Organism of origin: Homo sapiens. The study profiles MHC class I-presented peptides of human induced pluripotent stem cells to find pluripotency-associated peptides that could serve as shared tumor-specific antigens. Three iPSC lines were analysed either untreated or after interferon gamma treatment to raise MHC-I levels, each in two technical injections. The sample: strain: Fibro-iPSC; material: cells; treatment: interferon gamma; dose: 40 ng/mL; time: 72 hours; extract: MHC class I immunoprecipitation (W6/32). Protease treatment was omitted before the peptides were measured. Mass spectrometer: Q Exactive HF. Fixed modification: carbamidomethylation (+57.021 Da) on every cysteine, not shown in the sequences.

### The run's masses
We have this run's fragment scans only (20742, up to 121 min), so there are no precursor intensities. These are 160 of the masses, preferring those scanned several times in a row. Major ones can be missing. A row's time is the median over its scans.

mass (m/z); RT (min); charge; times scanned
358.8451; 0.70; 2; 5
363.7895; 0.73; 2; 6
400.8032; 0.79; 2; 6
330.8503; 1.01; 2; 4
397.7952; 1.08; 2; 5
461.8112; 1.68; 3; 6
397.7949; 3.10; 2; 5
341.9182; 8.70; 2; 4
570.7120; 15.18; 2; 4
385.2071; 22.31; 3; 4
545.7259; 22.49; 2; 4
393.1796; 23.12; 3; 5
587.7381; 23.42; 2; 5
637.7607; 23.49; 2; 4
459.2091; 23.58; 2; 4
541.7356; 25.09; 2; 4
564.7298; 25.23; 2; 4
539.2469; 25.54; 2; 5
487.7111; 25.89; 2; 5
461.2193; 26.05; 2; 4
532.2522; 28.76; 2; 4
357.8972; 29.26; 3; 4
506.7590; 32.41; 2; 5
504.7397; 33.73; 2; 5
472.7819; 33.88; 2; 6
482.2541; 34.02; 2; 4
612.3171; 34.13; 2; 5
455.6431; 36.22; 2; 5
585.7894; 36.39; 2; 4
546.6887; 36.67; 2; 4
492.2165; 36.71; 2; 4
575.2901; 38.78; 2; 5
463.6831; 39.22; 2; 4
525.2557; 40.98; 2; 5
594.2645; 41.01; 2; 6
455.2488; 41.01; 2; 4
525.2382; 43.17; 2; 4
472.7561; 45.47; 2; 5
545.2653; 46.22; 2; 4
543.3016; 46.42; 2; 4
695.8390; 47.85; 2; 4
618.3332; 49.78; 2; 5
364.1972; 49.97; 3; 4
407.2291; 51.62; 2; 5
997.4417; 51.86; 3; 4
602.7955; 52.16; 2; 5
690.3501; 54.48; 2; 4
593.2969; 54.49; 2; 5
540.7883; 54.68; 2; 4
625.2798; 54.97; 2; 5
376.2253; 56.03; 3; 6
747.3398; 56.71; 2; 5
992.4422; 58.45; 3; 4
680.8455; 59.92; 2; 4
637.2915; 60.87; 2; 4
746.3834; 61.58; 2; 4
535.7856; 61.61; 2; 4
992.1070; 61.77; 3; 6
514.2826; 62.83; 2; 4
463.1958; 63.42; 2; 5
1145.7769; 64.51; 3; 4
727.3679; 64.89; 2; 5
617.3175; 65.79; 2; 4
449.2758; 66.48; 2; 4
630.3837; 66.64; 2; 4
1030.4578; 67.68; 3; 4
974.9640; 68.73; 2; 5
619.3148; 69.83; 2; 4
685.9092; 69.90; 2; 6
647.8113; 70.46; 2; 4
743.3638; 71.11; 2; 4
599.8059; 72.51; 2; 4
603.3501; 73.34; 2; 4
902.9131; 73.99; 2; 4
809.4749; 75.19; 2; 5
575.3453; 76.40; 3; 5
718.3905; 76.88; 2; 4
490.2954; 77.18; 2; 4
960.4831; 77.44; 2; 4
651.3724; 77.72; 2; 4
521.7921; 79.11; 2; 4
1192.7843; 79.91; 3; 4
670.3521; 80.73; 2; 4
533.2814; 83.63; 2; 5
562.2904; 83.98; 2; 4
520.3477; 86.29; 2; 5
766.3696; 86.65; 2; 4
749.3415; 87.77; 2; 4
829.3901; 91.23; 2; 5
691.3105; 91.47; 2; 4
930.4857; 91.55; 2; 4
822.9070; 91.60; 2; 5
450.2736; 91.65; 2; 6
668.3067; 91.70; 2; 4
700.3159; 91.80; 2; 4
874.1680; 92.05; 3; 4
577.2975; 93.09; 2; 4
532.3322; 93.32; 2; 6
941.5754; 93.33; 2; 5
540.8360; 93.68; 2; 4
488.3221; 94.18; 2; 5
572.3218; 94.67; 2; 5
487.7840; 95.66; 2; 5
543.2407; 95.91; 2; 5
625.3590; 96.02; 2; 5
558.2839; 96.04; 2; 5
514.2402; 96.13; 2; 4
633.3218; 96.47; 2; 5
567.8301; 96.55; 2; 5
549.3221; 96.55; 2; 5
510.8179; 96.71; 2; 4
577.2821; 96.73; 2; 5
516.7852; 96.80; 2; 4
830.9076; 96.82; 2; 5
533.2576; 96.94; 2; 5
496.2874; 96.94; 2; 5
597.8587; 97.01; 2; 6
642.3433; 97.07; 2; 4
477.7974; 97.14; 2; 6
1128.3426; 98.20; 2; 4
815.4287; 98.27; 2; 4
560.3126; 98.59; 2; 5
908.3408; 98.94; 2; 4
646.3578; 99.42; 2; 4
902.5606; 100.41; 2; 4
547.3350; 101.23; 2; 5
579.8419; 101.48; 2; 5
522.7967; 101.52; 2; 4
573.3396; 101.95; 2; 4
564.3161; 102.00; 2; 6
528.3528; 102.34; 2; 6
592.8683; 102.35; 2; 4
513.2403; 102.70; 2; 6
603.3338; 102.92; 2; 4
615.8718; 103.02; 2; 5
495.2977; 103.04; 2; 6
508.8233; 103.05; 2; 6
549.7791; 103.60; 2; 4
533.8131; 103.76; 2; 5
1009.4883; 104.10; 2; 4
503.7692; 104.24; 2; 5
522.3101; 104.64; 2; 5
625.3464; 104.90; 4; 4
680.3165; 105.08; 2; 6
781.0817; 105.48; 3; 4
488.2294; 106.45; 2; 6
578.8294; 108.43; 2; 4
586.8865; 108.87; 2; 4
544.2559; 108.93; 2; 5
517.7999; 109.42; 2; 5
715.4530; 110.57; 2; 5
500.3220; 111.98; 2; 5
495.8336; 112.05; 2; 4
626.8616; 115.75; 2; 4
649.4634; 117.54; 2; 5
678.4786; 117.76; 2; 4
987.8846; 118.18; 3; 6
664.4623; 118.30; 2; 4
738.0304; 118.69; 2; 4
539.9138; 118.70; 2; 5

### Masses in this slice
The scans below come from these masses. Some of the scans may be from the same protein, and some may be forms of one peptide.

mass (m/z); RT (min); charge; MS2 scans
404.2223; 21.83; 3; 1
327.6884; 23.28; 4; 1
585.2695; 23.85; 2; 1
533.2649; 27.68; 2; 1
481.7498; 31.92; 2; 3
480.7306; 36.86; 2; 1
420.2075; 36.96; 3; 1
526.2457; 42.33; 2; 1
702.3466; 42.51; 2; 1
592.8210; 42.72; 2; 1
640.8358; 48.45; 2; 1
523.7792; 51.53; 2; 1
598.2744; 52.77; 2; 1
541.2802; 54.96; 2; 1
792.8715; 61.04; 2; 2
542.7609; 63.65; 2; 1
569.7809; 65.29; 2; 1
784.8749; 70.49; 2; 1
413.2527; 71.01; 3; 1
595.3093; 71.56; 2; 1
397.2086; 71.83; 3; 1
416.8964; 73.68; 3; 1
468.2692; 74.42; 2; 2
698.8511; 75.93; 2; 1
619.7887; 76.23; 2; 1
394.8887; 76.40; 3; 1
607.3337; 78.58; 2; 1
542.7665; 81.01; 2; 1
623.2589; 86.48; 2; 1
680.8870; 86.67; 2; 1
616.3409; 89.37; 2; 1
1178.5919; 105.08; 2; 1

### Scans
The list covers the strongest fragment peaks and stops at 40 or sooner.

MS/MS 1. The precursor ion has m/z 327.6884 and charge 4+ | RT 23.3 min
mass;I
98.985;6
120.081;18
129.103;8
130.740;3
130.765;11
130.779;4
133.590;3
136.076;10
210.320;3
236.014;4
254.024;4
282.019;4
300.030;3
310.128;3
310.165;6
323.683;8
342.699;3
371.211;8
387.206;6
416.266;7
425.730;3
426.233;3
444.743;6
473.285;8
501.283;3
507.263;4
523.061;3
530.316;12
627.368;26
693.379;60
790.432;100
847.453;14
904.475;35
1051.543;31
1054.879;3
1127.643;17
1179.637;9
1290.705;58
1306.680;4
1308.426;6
Fragment annotation: 693.379 y6 | 790.432 y7 | 847.453 y8 | 904.475 y9 | 1051.543 y10 | 1179.637 y11 | 129.103 b2++ | 387.206 y7-NH3++ | 501.283 b5-NH3 | 120.081 Imm-F | 136.076 Imm-Y
Suggested sequence: KKFGGPGARARY (99%)
Protein: Small ribosomal subunit protein uS9 (RPS16, P62249)

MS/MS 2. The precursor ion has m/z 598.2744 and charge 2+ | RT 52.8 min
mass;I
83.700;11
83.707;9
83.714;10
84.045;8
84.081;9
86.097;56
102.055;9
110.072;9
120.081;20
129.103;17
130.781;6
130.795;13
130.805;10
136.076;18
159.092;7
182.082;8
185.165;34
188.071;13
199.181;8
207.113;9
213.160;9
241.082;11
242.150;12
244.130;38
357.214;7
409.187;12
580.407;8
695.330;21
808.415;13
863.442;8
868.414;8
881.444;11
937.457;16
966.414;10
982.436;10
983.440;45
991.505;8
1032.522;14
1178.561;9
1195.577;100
Fragment annotation: 695.330 y5 | 808.415 y6 | 937.457 y7 | 241.082 b2-H2O | 102.055 a1 | 84.045 Imm-E-H2O | 86.097 Imm-L/I | 120.081 Imm-F
Suggested sequence: EEEIMRNQF (90%)
Protein: Pre-mRNA-splicing factor SYF1 (XAB2, Q9HCS7)

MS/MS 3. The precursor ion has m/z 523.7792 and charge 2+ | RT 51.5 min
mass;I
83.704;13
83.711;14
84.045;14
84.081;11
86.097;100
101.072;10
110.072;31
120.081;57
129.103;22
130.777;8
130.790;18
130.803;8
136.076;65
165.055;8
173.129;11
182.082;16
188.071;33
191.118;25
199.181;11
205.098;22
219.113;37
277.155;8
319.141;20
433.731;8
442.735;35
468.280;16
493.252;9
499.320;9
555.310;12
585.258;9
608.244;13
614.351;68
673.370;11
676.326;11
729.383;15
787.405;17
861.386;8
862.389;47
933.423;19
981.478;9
Fragment annotation: 614.351 y5 | 729.383 y6 | 219.113 b2 | 787.405 b7 | 191.118 a2 | 468.280 int PEKI | 84.045 Imm-E-H2O | 84.081 Imm-K-NH3 | 86.097 Imm-L/I | 101.072 Imm-Q | 120.081 Imm-F
Suggested sequence: FAVDPEKIQ (95%)
Protein: Glutamine and serine-rich protein 1 (QSER1, Q2KHR3)

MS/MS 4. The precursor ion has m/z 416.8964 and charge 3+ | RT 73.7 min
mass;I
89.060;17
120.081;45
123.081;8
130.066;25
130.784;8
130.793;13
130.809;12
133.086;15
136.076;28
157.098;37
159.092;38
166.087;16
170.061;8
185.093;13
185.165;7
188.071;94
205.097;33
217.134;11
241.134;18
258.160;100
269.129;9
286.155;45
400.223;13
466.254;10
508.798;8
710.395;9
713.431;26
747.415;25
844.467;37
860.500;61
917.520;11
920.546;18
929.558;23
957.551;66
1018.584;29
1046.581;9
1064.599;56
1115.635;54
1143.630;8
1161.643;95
Fragment annotation: 205.097 y1 | 917.520 y7 | 1064.599 y8 | 1161.643 y9 | 185.093 b2 | 466.254 b8++ | 1046.581 y8-H2O | 1143.630 y9-H2O | 400.223 b7-NH3++ | 157.098 a2 | 120.081 Imm-F | 159.092 Imm-W
Suggested sequence: SPFSRKLDLW (99%)
Protein: Neuroepithelial cell-transforming gene 1 protein (NET1, Q7Z628) (or a close relative)

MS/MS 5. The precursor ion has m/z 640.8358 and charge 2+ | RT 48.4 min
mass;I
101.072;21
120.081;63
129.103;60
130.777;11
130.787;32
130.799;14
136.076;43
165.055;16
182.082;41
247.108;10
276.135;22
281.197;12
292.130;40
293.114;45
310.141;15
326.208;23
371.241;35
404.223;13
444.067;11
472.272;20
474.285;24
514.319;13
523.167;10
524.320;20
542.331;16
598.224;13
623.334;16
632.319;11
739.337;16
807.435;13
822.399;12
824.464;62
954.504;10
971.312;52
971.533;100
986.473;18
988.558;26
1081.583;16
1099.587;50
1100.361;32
Fragment annotation: 182.082 y1 | 310.141 y2 | 739.337 y6 | 542.331 b5 | 824.464 b8 | 971.533 b9 | 1099.587 b10 | 292.130 y2-H2O | 293.114 y2-NH3 | 281.197 b3-H2O | 524.320 b5-H2O | 807.435 b8-NH3 | 404.223 b8-NH3++ | 954.504 b9-NH3 | 1081.583 b10-H2O | 632.319 parent-NH3++ | 276.135 int FQ | 101.072 Imm-Q | 120.081 Imm-F | 136.076 Imm-Y
Suggested sequence: GKLKDPANFQY (90%)
Protein: NAD(P)H dehydrogenase [quinone] 1 (NQO1, P15559)

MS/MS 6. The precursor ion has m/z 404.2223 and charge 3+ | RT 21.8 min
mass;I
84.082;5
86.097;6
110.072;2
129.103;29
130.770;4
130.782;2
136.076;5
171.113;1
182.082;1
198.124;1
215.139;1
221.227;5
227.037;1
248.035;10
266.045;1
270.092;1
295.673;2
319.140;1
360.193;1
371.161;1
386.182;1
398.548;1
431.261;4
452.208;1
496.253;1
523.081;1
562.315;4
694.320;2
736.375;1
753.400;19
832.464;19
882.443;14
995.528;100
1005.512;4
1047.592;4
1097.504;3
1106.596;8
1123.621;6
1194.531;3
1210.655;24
Fragment annotation: 182.082 y1 | 496.253 y4 | 753.400 y6 | 882.443 y7 | 995.528 y8 | 1123.621 y9 | 562.315 y9++ | 736.375 y6-NH3 | 1106.596 y9-NH3 | 198.124 b2-H2O | 398.548 parent-NH3+++ | 1210.655 parent | 84.082 Imm-K-NH3 | 86.097 Imm-L/I | 136.076 Imm-Y
Suggested sequence: SKIETRGTRY (98%)
Protein: Mediator of RNA polymerase II transcription subunit 20 (MED20, Q9H944)

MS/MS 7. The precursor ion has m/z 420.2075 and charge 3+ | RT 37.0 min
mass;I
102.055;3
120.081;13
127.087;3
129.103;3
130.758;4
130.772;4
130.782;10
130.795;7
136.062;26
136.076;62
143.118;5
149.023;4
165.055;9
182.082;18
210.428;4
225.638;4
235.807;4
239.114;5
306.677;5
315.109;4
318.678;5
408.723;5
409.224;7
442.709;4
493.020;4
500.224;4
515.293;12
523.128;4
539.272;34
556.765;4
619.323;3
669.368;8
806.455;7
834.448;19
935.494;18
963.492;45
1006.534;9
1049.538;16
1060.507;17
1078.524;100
Fragment annotation: 182.082 y1 | 225.638 b3++ | 318.678 b4++ | 834.448 b6 | 963.492 b7 | 539.272 b8++ | 619.323 b4-NH3 | 408.723 b6-H2O++ | 1060.507 b8-NH3 | 806.455 a6 | 935.494 a7 | 102.055 Imm-E | 136.076 Imm-Y
Suggested sequence: RHRWPTENY (99%)
Protein: RANBP2-like and GRIP domain-containing protein 1 (RGPD1, P0DJD0) (or a close relative)

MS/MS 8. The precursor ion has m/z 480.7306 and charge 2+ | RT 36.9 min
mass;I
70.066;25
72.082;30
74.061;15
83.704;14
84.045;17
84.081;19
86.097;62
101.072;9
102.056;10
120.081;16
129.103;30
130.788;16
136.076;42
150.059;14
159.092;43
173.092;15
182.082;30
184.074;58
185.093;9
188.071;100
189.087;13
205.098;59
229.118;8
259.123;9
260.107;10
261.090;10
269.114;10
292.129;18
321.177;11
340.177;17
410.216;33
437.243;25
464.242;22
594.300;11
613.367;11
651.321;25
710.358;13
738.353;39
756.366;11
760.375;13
Fragment annotation: 205.098 y1 | 292.129 y2 | 760.375 y7 | 756.366 b8 | 410.216 b4-H2O | 594.300 b6-H2O | 651.321 b7-H2O | 738.353 b8-H2O | 102.056 a1 | 173.092 a2 | 70.066 Imm-P | 84.045 Imm-E-H2O | 159.092 Imm-W
Suggested sequence: EAARPSGSW (90%)
Protein: Desmocollin-2 (DSC2, Q02487)

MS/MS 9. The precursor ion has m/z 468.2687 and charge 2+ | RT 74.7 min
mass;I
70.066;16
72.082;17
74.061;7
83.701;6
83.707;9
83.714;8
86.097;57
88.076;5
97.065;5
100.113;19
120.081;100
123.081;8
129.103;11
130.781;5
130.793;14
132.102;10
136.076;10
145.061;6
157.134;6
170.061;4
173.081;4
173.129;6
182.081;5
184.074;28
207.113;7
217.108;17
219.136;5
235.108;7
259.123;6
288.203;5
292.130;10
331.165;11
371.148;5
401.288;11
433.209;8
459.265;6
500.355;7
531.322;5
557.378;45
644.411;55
Fragment annotation: 132.102 y1 | 288.203 y2 | 401.288 y3 | 500.355 y4 | 557.378 y5 | 644.411 y6 | 145.061 b2 | 292.130 b3 | 459.265 parent-H2O++ | 207.113 int FS-CO | 235.108 int FS | 72.082 Imm-V | 86.097 Imm-L/I | 120.081 Imm-F
Suggested sequence: SGFSGVIRL (99%)
Protein: Serine/threonine-protein kinase pim-1 (PIM1, P11309)

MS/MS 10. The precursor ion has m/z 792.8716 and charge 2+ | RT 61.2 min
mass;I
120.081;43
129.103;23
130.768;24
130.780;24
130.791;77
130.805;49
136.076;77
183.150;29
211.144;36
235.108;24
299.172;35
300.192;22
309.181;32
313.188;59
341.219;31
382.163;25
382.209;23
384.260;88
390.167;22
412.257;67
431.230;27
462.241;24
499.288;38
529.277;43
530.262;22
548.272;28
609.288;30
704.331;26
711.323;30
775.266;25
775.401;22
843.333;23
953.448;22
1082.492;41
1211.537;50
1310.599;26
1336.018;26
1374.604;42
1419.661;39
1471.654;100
Fragment annotation: 711.323 y5 | 953.448 y7 | 1082.492 y8 | 1211.537 y9 | 1374.604 y10 | 1471.654 y11 | 211.144 b2 | 1419.661 b11 | 1310.599 y10-CH4SO | 183.150 a2 | 390.167 int PYE | 120.081 Imm-F | 136.076 Imm-Y
Suggested sequence: LPYEEEIM(ox)RNQF (99%)
Protein: Pre-mRNA-splicing factor SYF1 (XAB2, Q9HCS7)

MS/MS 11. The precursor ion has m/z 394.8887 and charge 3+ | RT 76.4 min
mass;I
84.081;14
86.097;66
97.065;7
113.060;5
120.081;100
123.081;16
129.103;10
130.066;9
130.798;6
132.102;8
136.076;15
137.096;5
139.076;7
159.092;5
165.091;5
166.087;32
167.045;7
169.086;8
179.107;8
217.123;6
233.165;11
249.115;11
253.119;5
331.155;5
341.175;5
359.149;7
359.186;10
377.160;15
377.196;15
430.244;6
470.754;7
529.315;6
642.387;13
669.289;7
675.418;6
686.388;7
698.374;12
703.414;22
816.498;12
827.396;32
Fragment annotation: 166.087 y1 | 253.119 y2 | 129.103 b2++ | 703.414 b6 | 816.498 b7 | 686.388 b6-NH3 | 675.418 a6 | 84.081 Imm-K-NH3 | 86.097 Imm-L/I | 120.081 Imm-F
Suggested sequence: KKIADFLNSF (99%)
Protein: Protein BRICK1 (BRK1, Q8WUW1)

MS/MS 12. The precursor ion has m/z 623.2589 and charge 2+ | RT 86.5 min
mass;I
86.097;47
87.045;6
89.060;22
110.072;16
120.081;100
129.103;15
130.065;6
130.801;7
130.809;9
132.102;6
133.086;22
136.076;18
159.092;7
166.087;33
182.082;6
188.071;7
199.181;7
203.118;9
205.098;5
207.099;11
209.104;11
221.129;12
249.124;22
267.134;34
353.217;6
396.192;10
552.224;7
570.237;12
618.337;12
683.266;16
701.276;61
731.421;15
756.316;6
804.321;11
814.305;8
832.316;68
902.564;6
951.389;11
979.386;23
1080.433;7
Fragment annotation: 166.087 y1 | 267.134 y2 | 209.104 b2 | 570.237 b5 | 701.276 b6 | 832.316 b7 | 979.386 b8 | 1080.433 b9 | 249.124 y2-H2O | 396.192 y3-H2O | 552.224 b5-H2O | 683.266 b6-H2O | 814.305 b7-H2O | 804.321 a7 | 951.389 a8 | 110.072 Imm-H | 120.081 Imm-F
Suggested sequence: HAMETMMFTF (99%)
Protein: Protein S100-A10 (S100A10, P60903)

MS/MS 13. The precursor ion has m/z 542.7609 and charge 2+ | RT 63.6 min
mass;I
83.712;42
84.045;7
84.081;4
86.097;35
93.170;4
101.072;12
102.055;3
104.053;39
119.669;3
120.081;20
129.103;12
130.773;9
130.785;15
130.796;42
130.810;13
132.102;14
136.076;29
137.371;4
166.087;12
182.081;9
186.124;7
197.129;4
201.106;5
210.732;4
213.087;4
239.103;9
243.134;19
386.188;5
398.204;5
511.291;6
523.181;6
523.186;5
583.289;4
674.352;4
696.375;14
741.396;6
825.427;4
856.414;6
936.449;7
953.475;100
Fragment annotation: 166.087 y1 | 741.396 y6 | 856.414 y7 | 953.475 y8 | 936.449 y8-NH3 | 201.106 a2 | 186.124 int GK | 213.087 int PD | 398.204 int PDGK | 511.291 int PDGKL | 674.352 int PDGKLY | 84.081 Imm-K-NH3 | 86.097 Imm-L/I | 104.053 Imm-M | 120.081 Imm-F | 136.076 Imm-Y
Suggested sequence: MPDGKLYNF (95%)
Protein: Zinc finger MYM-type protein 2 (ZMYM2, Q9UBW7)

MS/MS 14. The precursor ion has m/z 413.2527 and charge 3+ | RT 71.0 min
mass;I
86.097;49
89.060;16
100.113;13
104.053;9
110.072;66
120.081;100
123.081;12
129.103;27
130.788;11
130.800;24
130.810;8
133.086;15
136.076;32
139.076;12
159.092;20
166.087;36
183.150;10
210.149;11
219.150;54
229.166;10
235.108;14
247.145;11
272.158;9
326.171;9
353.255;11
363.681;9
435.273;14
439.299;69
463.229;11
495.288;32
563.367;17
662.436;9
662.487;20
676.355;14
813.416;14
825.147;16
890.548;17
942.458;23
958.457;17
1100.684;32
Fragment annotation: 166.087 y1 | 435.273 y3 | 563.367 y4 | 662.436 y5 | 890.548 y7 | 1100.684 y9 | 463.229 b4 | 326.171 int PLD | 86.097 Imm-L/I | 110.072 Imm-H | 120.081 Imm-F
Suggested sequence: HPLDLVKIRF (99%)
Protein: Solute carrier family 25 member 32 (SLC25A32, Q9H2D1)

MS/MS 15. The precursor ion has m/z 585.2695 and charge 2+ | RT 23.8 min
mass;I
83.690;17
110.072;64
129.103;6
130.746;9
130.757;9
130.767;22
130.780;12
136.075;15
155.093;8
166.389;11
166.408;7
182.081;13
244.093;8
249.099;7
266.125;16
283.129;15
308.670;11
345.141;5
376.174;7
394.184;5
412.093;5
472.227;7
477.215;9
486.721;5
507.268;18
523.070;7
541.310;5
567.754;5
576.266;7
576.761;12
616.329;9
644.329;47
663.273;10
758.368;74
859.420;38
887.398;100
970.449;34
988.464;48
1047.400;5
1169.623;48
Fragment annotation: 182.081 y1 | 283.129 y2 | 663.273 y5 | 266.125 b2 | 394.184 b3 | 507.268 b4 | 644.329 b5 | 758.368 b6 | 988.464 b8 | 249.099 b2-NH3 | 376.174 b3-H2O | 970.449 b8-H2O | 616.329 a5 | 576.266 parent-H2O++ | 576.761 parent-NH3++ | 244.093 int NE | 345.141 int NET | 110.072 Imm-H | 136.075 Imm-Y
Suggested sequence: HQQLHNETY (99%)
Protein: Zinc finger protein 770 (ZNF770, Q6IQ21)

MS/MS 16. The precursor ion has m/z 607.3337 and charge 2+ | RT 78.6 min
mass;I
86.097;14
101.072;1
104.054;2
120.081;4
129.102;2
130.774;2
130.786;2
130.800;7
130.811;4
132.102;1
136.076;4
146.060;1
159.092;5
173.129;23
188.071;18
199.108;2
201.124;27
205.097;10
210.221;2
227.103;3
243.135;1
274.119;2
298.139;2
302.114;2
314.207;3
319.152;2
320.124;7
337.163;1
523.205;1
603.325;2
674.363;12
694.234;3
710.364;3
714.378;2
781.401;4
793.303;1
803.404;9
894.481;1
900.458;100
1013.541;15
Fragment annotation: 205.097 y1 | 603.325 y4 | 674.363 y5 | 803.404 y6 | 900.458 y7 | 1013.541 y8 | 201.124 b2 | 314.207 b3 | 173.129 a2 | 199.108 int PE-CO | 227.103 int PE | 243.135 int LE | 298.139 int PEA | 86.097 Imm-L/I | 159.092 Imm-W
Suggested sequence: TVLPEALERW (99%)
Protein: Glycogen phosphorylase, brain form (PYGB, P11216) (or a close relative)

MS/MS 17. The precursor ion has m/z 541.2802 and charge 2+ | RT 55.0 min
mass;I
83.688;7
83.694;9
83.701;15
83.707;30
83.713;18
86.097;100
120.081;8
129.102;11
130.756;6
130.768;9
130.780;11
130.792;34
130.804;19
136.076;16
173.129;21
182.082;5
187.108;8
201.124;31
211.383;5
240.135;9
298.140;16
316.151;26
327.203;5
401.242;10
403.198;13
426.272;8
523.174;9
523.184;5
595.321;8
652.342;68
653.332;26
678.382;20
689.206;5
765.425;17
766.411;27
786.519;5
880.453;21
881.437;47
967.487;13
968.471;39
Fragment annotation: 182.082 y1 | 653.332 y5 | 766.411 y6 | 881.437 y7 | 968.471 y8 | 201.124 b2 | 316.151 b3 | 298.140 b3-H2O | 173.129 a2 | 86.097 Imm-L/I | 136.076 Imm-Y
Suggested sequence: ISDLIRDSY (90%)
Protein: TBC1 domain family member 8 (TBC1D8, O95759)

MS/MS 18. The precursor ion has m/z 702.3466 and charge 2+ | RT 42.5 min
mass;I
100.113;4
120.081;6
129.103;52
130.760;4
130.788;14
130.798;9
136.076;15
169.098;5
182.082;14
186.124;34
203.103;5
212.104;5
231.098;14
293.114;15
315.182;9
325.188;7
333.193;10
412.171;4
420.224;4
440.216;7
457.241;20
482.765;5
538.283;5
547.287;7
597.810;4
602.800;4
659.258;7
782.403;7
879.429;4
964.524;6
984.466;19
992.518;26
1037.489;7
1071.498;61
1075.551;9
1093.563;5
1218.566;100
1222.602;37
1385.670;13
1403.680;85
Fragment annotation: 182.082 y1 | 412.171 y3 | 782.403 y6 | 984.466 y8 | 1071.498 y9 | 1218.566 y10 | 186.124 b2 | 333.193 b3 | 420.224 b4 | 879.429 b8 | 440.216 b8++ | 992.518 b9 | 1093.563 b10 | 547.287 b10++ | 1222.602 b11 | 293.114 y2-H2O | 169.098 b2-NH3 | 315.182 b3-H2O | 1075.551 b10-H2O | 538.283 b10-H2O++ | 602.800 b11-H2O++ | 964.524 a9 | 1403.680 parent | 203.103 int TE-CO | 231.098 int TE | 120.081 Imm-F | 136.076 Imm-Y
Suggested sequence: GKFSSDRTITEY (99%)
Protein: Glycogen phosphorylase, brain form (PYGB, P11216)

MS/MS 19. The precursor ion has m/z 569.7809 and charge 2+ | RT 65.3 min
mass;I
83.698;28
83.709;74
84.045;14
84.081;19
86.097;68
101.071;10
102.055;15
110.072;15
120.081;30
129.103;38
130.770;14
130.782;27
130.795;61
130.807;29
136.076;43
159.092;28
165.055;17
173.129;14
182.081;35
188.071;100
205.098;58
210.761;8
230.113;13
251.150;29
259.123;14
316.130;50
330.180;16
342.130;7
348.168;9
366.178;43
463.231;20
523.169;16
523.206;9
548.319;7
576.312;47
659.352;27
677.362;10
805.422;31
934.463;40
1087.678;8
Fragment annotation: 205.098 y1 | 251.150 b2 | 366.178 b3 | 463.231 b4 | 576.312 b5 | 677.362 b6 | 805.422 b7 | 934.463 b8 | 316.130 y2-H2O | 348.168 b3-H2O | 659.352 b6-H2O | 330.180 b6-H2O++ | 548.319 a5 | 230.113 int TQ | 84.045 Imm-E-H2O | 86.097 Imm-L/I | 101.071 Imm-Q | 102.055 Imm-E | 110.072 Imm-H | 159.092 Imm-W
Suggested sequence: HLDPITQEW (99%)
Protein: Oxysterol-binding protein-related protein 5 (OSBPL5, Q9H0X9)

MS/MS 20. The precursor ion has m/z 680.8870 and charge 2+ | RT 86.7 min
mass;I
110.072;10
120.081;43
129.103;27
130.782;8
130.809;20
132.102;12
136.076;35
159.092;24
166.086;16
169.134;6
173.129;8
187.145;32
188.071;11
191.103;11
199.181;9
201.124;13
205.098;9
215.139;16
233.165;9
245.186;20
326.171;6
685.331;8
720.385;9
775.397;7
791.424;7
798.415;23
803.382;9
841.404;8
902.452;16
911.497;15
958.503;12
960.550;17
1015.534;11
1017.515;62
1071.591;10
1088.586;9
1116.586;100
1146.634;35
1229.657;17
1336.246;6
Fragment annotation: 132.102 y1 | 245.186 y2 | 960.550 y8 | 1146.634 y9 | 215.139 b2 | 720.385 b5 | 791.424 b6 | 1017.515 b8 | 1116.586 b9 | 187.145 a2 | 1088.586 a9 | 326.171 int PEV | 136.076 Imm-Y | 159.092 Imm-W
Suggested sequence: TLWYRAPEVLL (99%)
Protein: Cyclin-dependent kinase 4 (CDK4, P11802) (or a close relative)

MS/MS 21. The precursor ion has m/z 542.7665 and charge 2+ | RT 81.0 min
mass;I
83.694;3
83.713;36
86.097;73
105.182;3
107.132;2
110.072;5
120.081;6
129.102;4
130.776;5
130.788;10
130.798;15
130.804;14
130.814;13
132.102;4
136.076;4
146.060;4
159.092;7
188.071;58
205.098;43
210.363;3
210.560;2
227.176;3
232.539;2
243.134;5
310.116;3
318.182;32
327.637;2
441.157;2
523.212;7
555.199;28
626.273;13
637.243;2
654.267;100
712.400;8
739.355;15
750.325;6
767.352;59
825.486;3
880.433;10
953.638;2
Fragment annotation: 205.098 y1 | 318.182 y2 | 310.116 b3 | 441.157 b4 | 555.199 b5 | 654.267 b6 | 327.637 b6++ | 767.352 b7 | 880.433 b8 | 637.243 b6-NH3 | 750.325 b7-NH3 | 626.273 a6 | 739.355 a7 | 227.176 int IL | 86.097 Imm-L/I | 110.072 Imm-H | 159.092 Imm-W
Suggested sequence: HGDMNVILW (99%)
Protein: NAD(P)H dehydrogenase [quinone] 1 (NQO1, P15559)

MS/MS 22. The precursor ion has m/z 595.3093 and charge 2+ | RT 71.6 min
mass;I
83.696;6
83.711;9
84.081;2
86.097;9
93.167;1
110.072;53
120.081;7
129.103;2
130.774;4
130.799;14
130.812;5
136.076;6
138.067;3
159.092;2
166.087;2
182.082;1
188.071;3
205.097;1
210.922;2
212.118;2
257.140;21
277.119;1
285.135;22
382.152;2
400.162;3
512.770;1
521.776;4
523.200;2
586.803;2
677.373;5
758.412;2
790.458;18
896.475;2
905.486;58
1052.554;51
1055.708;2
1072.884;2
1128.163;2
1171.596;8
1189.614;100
Fragment annotation: 166.087 y1 | 677.373 y5 | 790.458 y6 | 905.486 y7 | 1052.554 y8 | 285.135 b2 | 400.162 b3 | 896.475 b7 | 512.770 b8++ | 277.119 y2-NH3 | 382.152 b3-H2O | 257.140 a2 | 1189.614 parent | 86.097 Imm-L/I | 110.072 Imm-H | 120.081 Imm-F
Suggested sequence: HFDLNLRQF (99%)
Protein: WD repeat-containing protein 46 (WDR46, O15213)

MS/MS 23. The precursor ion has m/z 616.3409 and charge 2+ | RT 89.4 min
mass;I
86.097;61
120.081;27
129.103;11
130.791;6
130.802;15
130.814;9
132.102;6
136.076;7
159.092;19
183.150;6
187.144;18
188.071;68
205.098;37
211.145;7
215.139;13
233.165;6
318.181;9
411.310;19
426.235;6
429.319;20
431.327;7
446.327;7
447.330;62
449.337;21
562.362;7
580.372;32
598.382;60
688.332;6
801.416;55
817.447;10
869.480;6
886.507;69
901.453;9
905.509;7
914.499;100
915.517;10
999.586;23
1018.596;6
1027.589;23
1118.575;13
Fragment annotation: 205.098 y1 | 318.181 y2 | 211.145 b2 | 801.416 b7 | 914.499 b8 | 1027.589 b9 | 183.150 a2 | 886.507 a8 | 999.586 a9 | 426.235 int PAEK | 688.332 int PAEKFD | 86.097 Imm-L/I | 120.081 Imm-F | 159.092 Imm-W
Suggested sequence: IPAEKFDLIW (99%)
Protein: ATP synthase mitochondrial F1 complex assembly factor 1 (ATPAF1, Q5TC12)

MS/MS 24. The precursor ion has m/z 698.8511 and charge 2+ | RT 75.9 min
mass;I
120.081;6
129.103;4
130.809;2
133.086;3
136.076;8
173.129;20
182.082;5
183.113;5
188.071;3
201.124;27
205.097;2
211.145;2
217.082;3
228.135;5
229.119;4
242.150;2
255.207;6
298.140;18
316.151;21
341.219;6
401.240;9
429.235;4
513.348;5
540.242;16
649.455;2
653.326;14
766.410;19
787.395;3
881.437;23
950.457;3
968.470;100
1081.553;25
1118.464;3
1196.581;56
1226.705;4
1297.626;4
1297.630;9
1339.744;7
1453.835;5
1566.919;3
Relative to scan 17, the neutral mass is about 315.14 Da heavier. Recurring here: that scan's y1, y5, y6, y7 and y8.
Fragment annotation: 182.082 y1 | 540.242 y4 | 653.326 y5 | 766.410 y6 | 881.437 y7 | 968.470 y8 | 1081.553 y9 | 1196.581 y10 | 1297.626 y11 | 201.124 b2 | 316.151 b3 | 429.235 b4 | 950.457 y8-H2O | 183.113 b2-H2O | 298.140 b3-H2O | 173.129 a2 | 401.240 a4 | 217.082 int TD | 229.119 int DI | 136.076 Imm-Y
Suggested sequence: VTDISDLIRDSY (99%)
Protein: TBC1 domain family member 8 (TBC1D8, O95759)

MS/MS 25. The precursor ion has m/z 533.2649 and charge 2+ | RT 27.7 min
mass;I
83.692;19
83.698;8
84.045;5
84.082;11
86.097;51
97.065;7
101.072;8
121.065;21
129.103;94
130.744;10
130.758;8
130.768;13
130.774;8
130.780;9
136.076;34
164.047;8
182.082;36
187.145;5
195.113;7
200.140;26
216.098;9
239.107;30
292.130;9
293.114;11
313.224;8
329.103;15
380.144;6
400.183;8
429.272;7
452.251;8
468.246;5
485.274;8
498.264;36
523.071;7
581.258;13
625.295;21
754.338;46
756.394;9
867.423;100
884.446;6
Fragment annotation: 182.082 y1 | 581.258 y5 | 485.274 b4 | 756.394 b7 | 884.446 b8 | 292.130 y2-H2O | 293.114 y2-NH3 | 380.144 y3-NH3 | 468.246 b4-NH3 | 867.423 b8-NH3 | 400.183 int PSSQ | 84.045 Imm-E-H2O | 84.082 Imm-K-NH3 | 86.097 Imm-L/I | 101.072 Imm-Q | 136.076 Imm-Y
Suggested sequence: IKENPSSQY (90%)
Protein: Geminin (GMNN, O75496)

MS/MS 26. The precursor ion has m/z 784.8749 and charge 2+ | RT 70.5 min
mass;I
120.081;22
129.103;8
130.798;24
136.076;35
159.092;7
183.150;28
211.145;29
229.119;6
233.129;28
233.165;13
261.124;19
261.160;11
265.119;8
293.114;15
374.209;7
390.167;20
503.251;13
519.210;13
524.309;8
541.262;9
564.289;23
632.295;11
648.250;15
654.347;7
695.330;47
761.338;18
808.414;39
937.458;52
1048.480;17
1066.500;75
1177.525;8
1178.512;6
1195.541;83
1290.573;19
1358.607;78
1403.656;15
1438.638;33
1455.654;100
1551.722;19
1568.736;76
Compared with scan 10, the neutral mass is about 15.99 Da lighter. The peaks in common include scan 10's b2. Moved by the same mass: scan 10's b11 to 1403.656, y5 to 695.330, y7 to 937.458, y8 to 1066.500, y9 to 1195.541.
Fragment annotation: 564.289 y4 | 695.330 y5 | 808.414 y6 | 937.458 y7 | 1066.500 y8 | 1195.541 y9 | 1358.607 y10 | 1455.654 y11 | 211.145 b2 | 374.209 b3 | 503.251 b4 | 632.295 b5 | 761.338 b6 | 1403.656 b11 | 1048.480 y8-H2O | 1177.525 y9-H2O | 1178.512 y9-NH3 | 1438.638 y11-NH3 | 183.150 a2 | 1568.736 parent | 233.129 int PY-CO | 261.124 int PY | 265.119 int YE-CO | 293.114 int YE | 390.167 int PYE | 519.210 int PYEE | 648.250 int PYEEE | 120.081 Imm-F | 136.076 Imm-Y
Suggested sequence: LPYEEEIMRNQF (99%)
Protein: Pre-mRNA-splicing factor SYF1 (XAB2, Q9HCS7)

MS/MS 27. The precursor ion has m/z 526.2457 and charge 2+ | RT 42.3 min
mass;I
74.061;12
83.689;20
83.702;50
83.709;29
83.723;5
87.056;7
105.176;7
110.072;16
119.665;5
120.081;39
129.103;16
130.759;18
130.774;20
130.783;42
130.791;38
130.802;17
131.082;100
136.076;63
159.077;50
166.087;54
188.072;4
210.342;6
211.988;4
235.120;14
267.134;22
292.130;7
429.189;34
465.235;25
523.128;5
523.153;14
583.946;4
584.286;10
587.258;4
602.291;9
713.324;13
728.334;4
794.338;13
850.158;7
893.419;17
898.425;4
Fragment annotation: 166.087 y1 | 267.134 y2 | 465.235 y4 | 602.291 y5 | 893.419 y7 | 159.077 b2 | 587.258 b5 | 584.286 y5-H2O | 713.324 y6-NH3 | 131.082 a2 | 235.120 int HP | 292.130 int YQ | 429.189 int YQH | 74.061 Imm-T | 110.072 Imm-H | 120.081 Imm-F | 136.076 Imm-Y
Suggested sequence: SAYQHPTTF (99%)
Protein: Glutamine and serine-rich protein 1 (QSER1, Q2KHR3)

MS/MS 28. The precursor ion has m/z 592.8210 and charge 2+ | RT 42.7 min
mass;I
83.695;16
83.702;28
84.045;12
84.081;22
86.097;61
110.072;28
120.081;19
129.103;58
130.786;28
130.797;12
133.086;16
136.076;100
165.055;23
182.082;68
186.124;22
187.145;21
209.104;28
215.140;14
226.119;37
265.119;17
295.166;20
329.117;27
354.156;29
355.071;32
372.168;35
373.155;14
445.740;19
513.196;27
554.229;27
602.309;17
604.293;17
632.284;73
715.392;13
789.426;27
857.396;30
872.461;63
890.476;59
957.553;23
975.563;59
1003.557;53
Fragment annotation: 182.082 y1 | 295.166 y2 | 186.124 b2 | 789.426 b7 | 890.476 b8 | 445.740 b8++ | 1003.557 b9 | 872.461 b8-H2O | 975.563 a9 | 84.045 Imm-E-H2O | 84.081 Imm-K-NH3 | 86.097 Imm-L/I | 120.081 Imm-F | 136.076 Imm-Y
Suggested sequence: GKFKQAETLY (90%)
Protein: Kinesin light chain 1 (KLC1, Q07866)
Further peaks fit a co-eluting peptide: HAYPYPQM(ox)Y (2+), giving 209.104 b2 | 329.117 y2 | 372.168 b3 | 554.229 y4 | 632.284 b5 | 857.396 b7

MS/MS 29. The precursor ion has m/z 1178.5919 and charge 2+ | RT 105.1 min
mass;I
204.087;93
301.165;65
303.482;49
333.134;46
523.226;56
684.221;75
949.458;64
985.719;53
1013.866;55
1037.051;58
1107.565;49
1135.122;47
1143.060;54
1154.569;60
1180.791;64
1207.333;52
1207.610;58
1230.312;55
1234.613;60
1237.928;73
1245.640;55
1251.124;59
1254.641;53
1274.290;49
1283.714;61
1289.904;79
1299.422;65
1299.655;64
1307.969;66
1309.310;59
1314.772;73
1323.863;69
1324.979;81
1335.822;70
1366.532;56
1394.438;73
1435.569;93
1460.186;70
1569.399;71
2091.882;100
Fragment annotation: -
Suggested sequence: no confident match

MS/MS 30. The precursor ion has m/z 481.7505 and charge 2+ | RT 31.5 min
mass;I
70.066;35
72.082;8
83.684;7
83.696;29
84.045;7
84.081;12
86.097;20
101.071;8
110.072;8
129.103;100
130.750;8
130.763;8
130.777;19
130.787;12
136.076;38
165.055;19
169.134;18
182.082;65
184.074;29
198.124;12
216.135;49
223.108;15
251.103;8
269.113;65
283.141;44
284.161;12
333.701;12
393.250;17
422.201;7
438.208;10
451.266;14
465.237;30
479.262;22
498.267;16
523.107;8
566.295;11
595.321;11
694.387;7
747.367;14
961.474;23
Fragment annotation: 182.082 y1 | 269.113 y2 | 465.237 y4 | 747.367 y7 | 216.135 b2 | 498.267 b5 | 595.321 b6 | 694.387 b7 | 251.103 y2-H2O | 198.124 b2-H2O | 283.141 int PGQ | 284.161 int PVS | 479.262 int PGQPV | 566.295 int PGQPVS | 70.066 Imm-P | 72.082 Imm-V | 84.045 Imm-Q-NH3 | 84.081 Imm-K-NH3 | 101.071 Imm-Q | 136.076 Imm-Y
Suggested sequence: SKPGQPVSY (99%)
Protein: Nucleosome assembly protein 1-like 3 (NAP1L3, Q99457)

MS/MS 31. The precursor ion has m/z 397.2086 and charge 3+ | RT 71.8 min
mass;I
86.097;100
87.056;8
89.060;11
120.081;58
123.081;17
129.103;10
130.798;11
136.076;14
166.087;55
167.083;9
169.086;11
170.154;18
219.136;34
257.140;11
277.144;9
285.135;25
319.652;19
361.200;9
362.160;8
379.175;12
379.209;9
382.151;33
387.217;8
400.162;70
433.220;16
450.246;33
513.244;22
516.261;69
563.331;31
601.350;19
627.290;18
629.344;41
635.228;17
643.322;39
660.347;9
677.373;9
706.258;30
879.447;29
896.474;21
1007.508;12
The same neutral mass as scan 22, at another charge and at about the same time. Recurring here: scan 22's b2, b3, b7, y1 and y5.
Fragment annotation: 166.087 y1 | 450.246 y3 | 563.331 y4 | 677.373 y5 | 285.135 b2 | 400.162 b3 | 513.244 b4 | 627.290 b5 | 896.474 b7 | 433.220 y3-NH3 | 660.347 y5-NH3 | 387.217 y6-NH3++ | 382.151 b3-H2O | 879.447 b7-NH3 | 1007.508 b8-NH3 | 257.140 a2 | 86.097 Imm-L/I | 87.056 Imm-N | 120.081 Imm-F
Suggested sequence: HFDLNLRQF (99%)
Protein: WD repeat-containing protein 46 (WDR46, O15213)

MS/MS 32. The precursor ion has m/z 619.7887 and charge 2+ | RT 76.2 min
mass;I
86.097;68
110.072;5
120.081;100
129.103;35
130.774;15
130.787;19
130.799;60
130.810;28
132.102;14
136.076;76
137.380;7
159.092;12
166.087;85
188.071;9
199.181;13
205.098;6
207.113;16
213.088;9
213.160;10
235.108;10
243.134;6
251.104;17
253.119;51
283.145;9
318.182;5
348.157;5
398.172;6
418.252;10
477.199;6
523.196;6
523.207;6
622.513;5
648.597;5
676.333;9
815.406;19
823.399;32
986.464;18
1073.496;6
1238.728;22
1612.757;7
Fragment annotation: 166.087 y1 | 253.119 y2 | 676.333 b6 | 823.399 b7 | 986.464 b8 | 1073.496 b9 | 235.108 y2-H2O | 398.172 y3-H2O | 251.104 int YS | 348.157 int FAE | 477.199 int FAEE | 120.081 Imm-F | 136.076 Imm-Y
Suggested sequence: AKFAEEFYSF (99%)
Protein: Cell division cycle-associated 7-like protein (CDCA7L, Q96GN5)

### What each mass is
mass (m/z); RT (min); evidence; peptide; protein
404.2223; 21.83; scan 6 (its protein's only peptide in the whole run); SKIETRGTRY; MED20 (rests on one peptide)
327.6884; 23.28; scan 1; KKFGGPGARARY; RPS16
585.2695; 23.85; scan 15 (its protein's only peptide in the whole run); HQQLHNETY; ZNF770 (rests on one peptide)
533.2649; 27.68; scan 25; IKENPSSQY; GMNN
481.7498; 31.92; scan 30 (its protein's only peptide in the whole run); SKPGQPVSY; NAP1L3 (rests on one peptide)
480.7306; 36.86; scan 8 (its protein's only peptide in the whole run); EAARPSGSW; DSC2 (rests on one peptide)
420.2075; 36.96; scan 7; RHRWPTENY; RGPD1 (or a close relative)
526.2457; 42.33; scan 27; SAYQHPTTF; QSER1
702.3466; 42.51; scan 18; GKFSSDRTITEY; PYGB
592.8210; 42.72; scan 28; GKFKQAETLY; KLC1
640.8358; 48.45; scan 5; GKLKDPANFQY; NQO1
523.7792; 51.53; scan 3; FAVDPEKIQ; QSER1
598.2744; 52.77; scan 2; EEEIMRNQF; XAB2
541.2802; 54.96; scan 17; ISDLIRDSY; TBC1D8
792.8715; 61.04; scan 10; LPYEEEIM(ox)RNQF; XAB2
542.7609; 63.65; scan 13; MPDGKLYNF; ZMYM2
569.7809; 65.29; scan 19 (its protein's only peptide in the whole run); HLDPITQEW; OSBPL5 (rests on one peptide)
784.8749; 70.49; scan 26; LPYEEEIMRNQF; XAB2
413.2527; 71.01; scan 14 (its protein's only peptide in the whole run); HPLDLVKIRF; SLC25A32 (rests on one peptide)
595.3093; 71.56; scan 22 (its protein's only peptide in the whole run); HFDLNLRQF; WDR46 (rests on one peptide)
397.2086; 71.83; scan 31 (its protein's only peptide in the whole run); HFDLNLRQF; WDR46 (rests on one peptide)
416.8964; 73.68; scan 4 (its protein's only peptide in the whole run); SPFSRKLDLW; NET1 (or a close relative) (rests on one peptide)
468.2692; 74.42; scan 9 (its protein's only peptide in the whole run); SGFSGVIRL; PIM1 (rests on one peptide)
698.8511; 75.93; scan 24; VTDISDLIRDSY; TBC1D8
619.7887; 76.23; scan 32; AKFAEEFYSF; CDCA7L
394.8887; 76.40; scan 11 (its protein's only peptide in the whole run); KKIADFLNSF; BRK1 (rests on one peptide)
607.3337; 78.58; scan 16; TVLPEALERW; PYGB (or a close relative)
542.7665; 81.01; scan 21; HGDMNVILW; NQO1
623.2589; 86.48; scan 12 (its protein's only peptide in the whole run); HAMETMMFTF; S100A10 (rests on one peptide)
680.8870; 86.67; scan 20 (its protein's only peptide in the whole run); TLWYRAPEVLL; CDK4 (or a close relative) (rests on one peptide)
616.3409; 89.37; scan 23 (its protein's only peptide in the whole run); IPAEKFDLIW; ATPAF1 (rests on one peptide)
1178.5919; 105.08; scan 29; not assigned; -

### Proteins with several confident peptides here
- Scans 2, 10 and 26: 2 peptides of Pre-mRNA-splicing factor SYF1 (XAB2, Q9HCS7). These scans cover residues 22-33 of its 855 residues.
- Scans 3 and 27: 2 peptides of Glutamine and serine-rich protein 1 (QSER1, Q2KHR3). These scans cover residues 59-67 and 1659-1667 of its 1735 residues.
- Scans 5 and 21: 2 peptides of NAD(P)H dehydrogenase [quinone] 1 (NQO1, P15559). These scans cover residues 58-68 and 162-170 of its 274 residues.
- Scans 16 and 18: 2 peptides of Glycogen phosphorylase, brain form (PYGB, P11216). These scans cover residues 379-388 and 810-821 of its 843 residues. 1 of the peptides could also come from a close relative.
- Scans 17 and 24: 2 peptides of TBC1 domain family member 8 (TBC1D8, O95759). These scans cover residues 757-768 of its 1140 residues.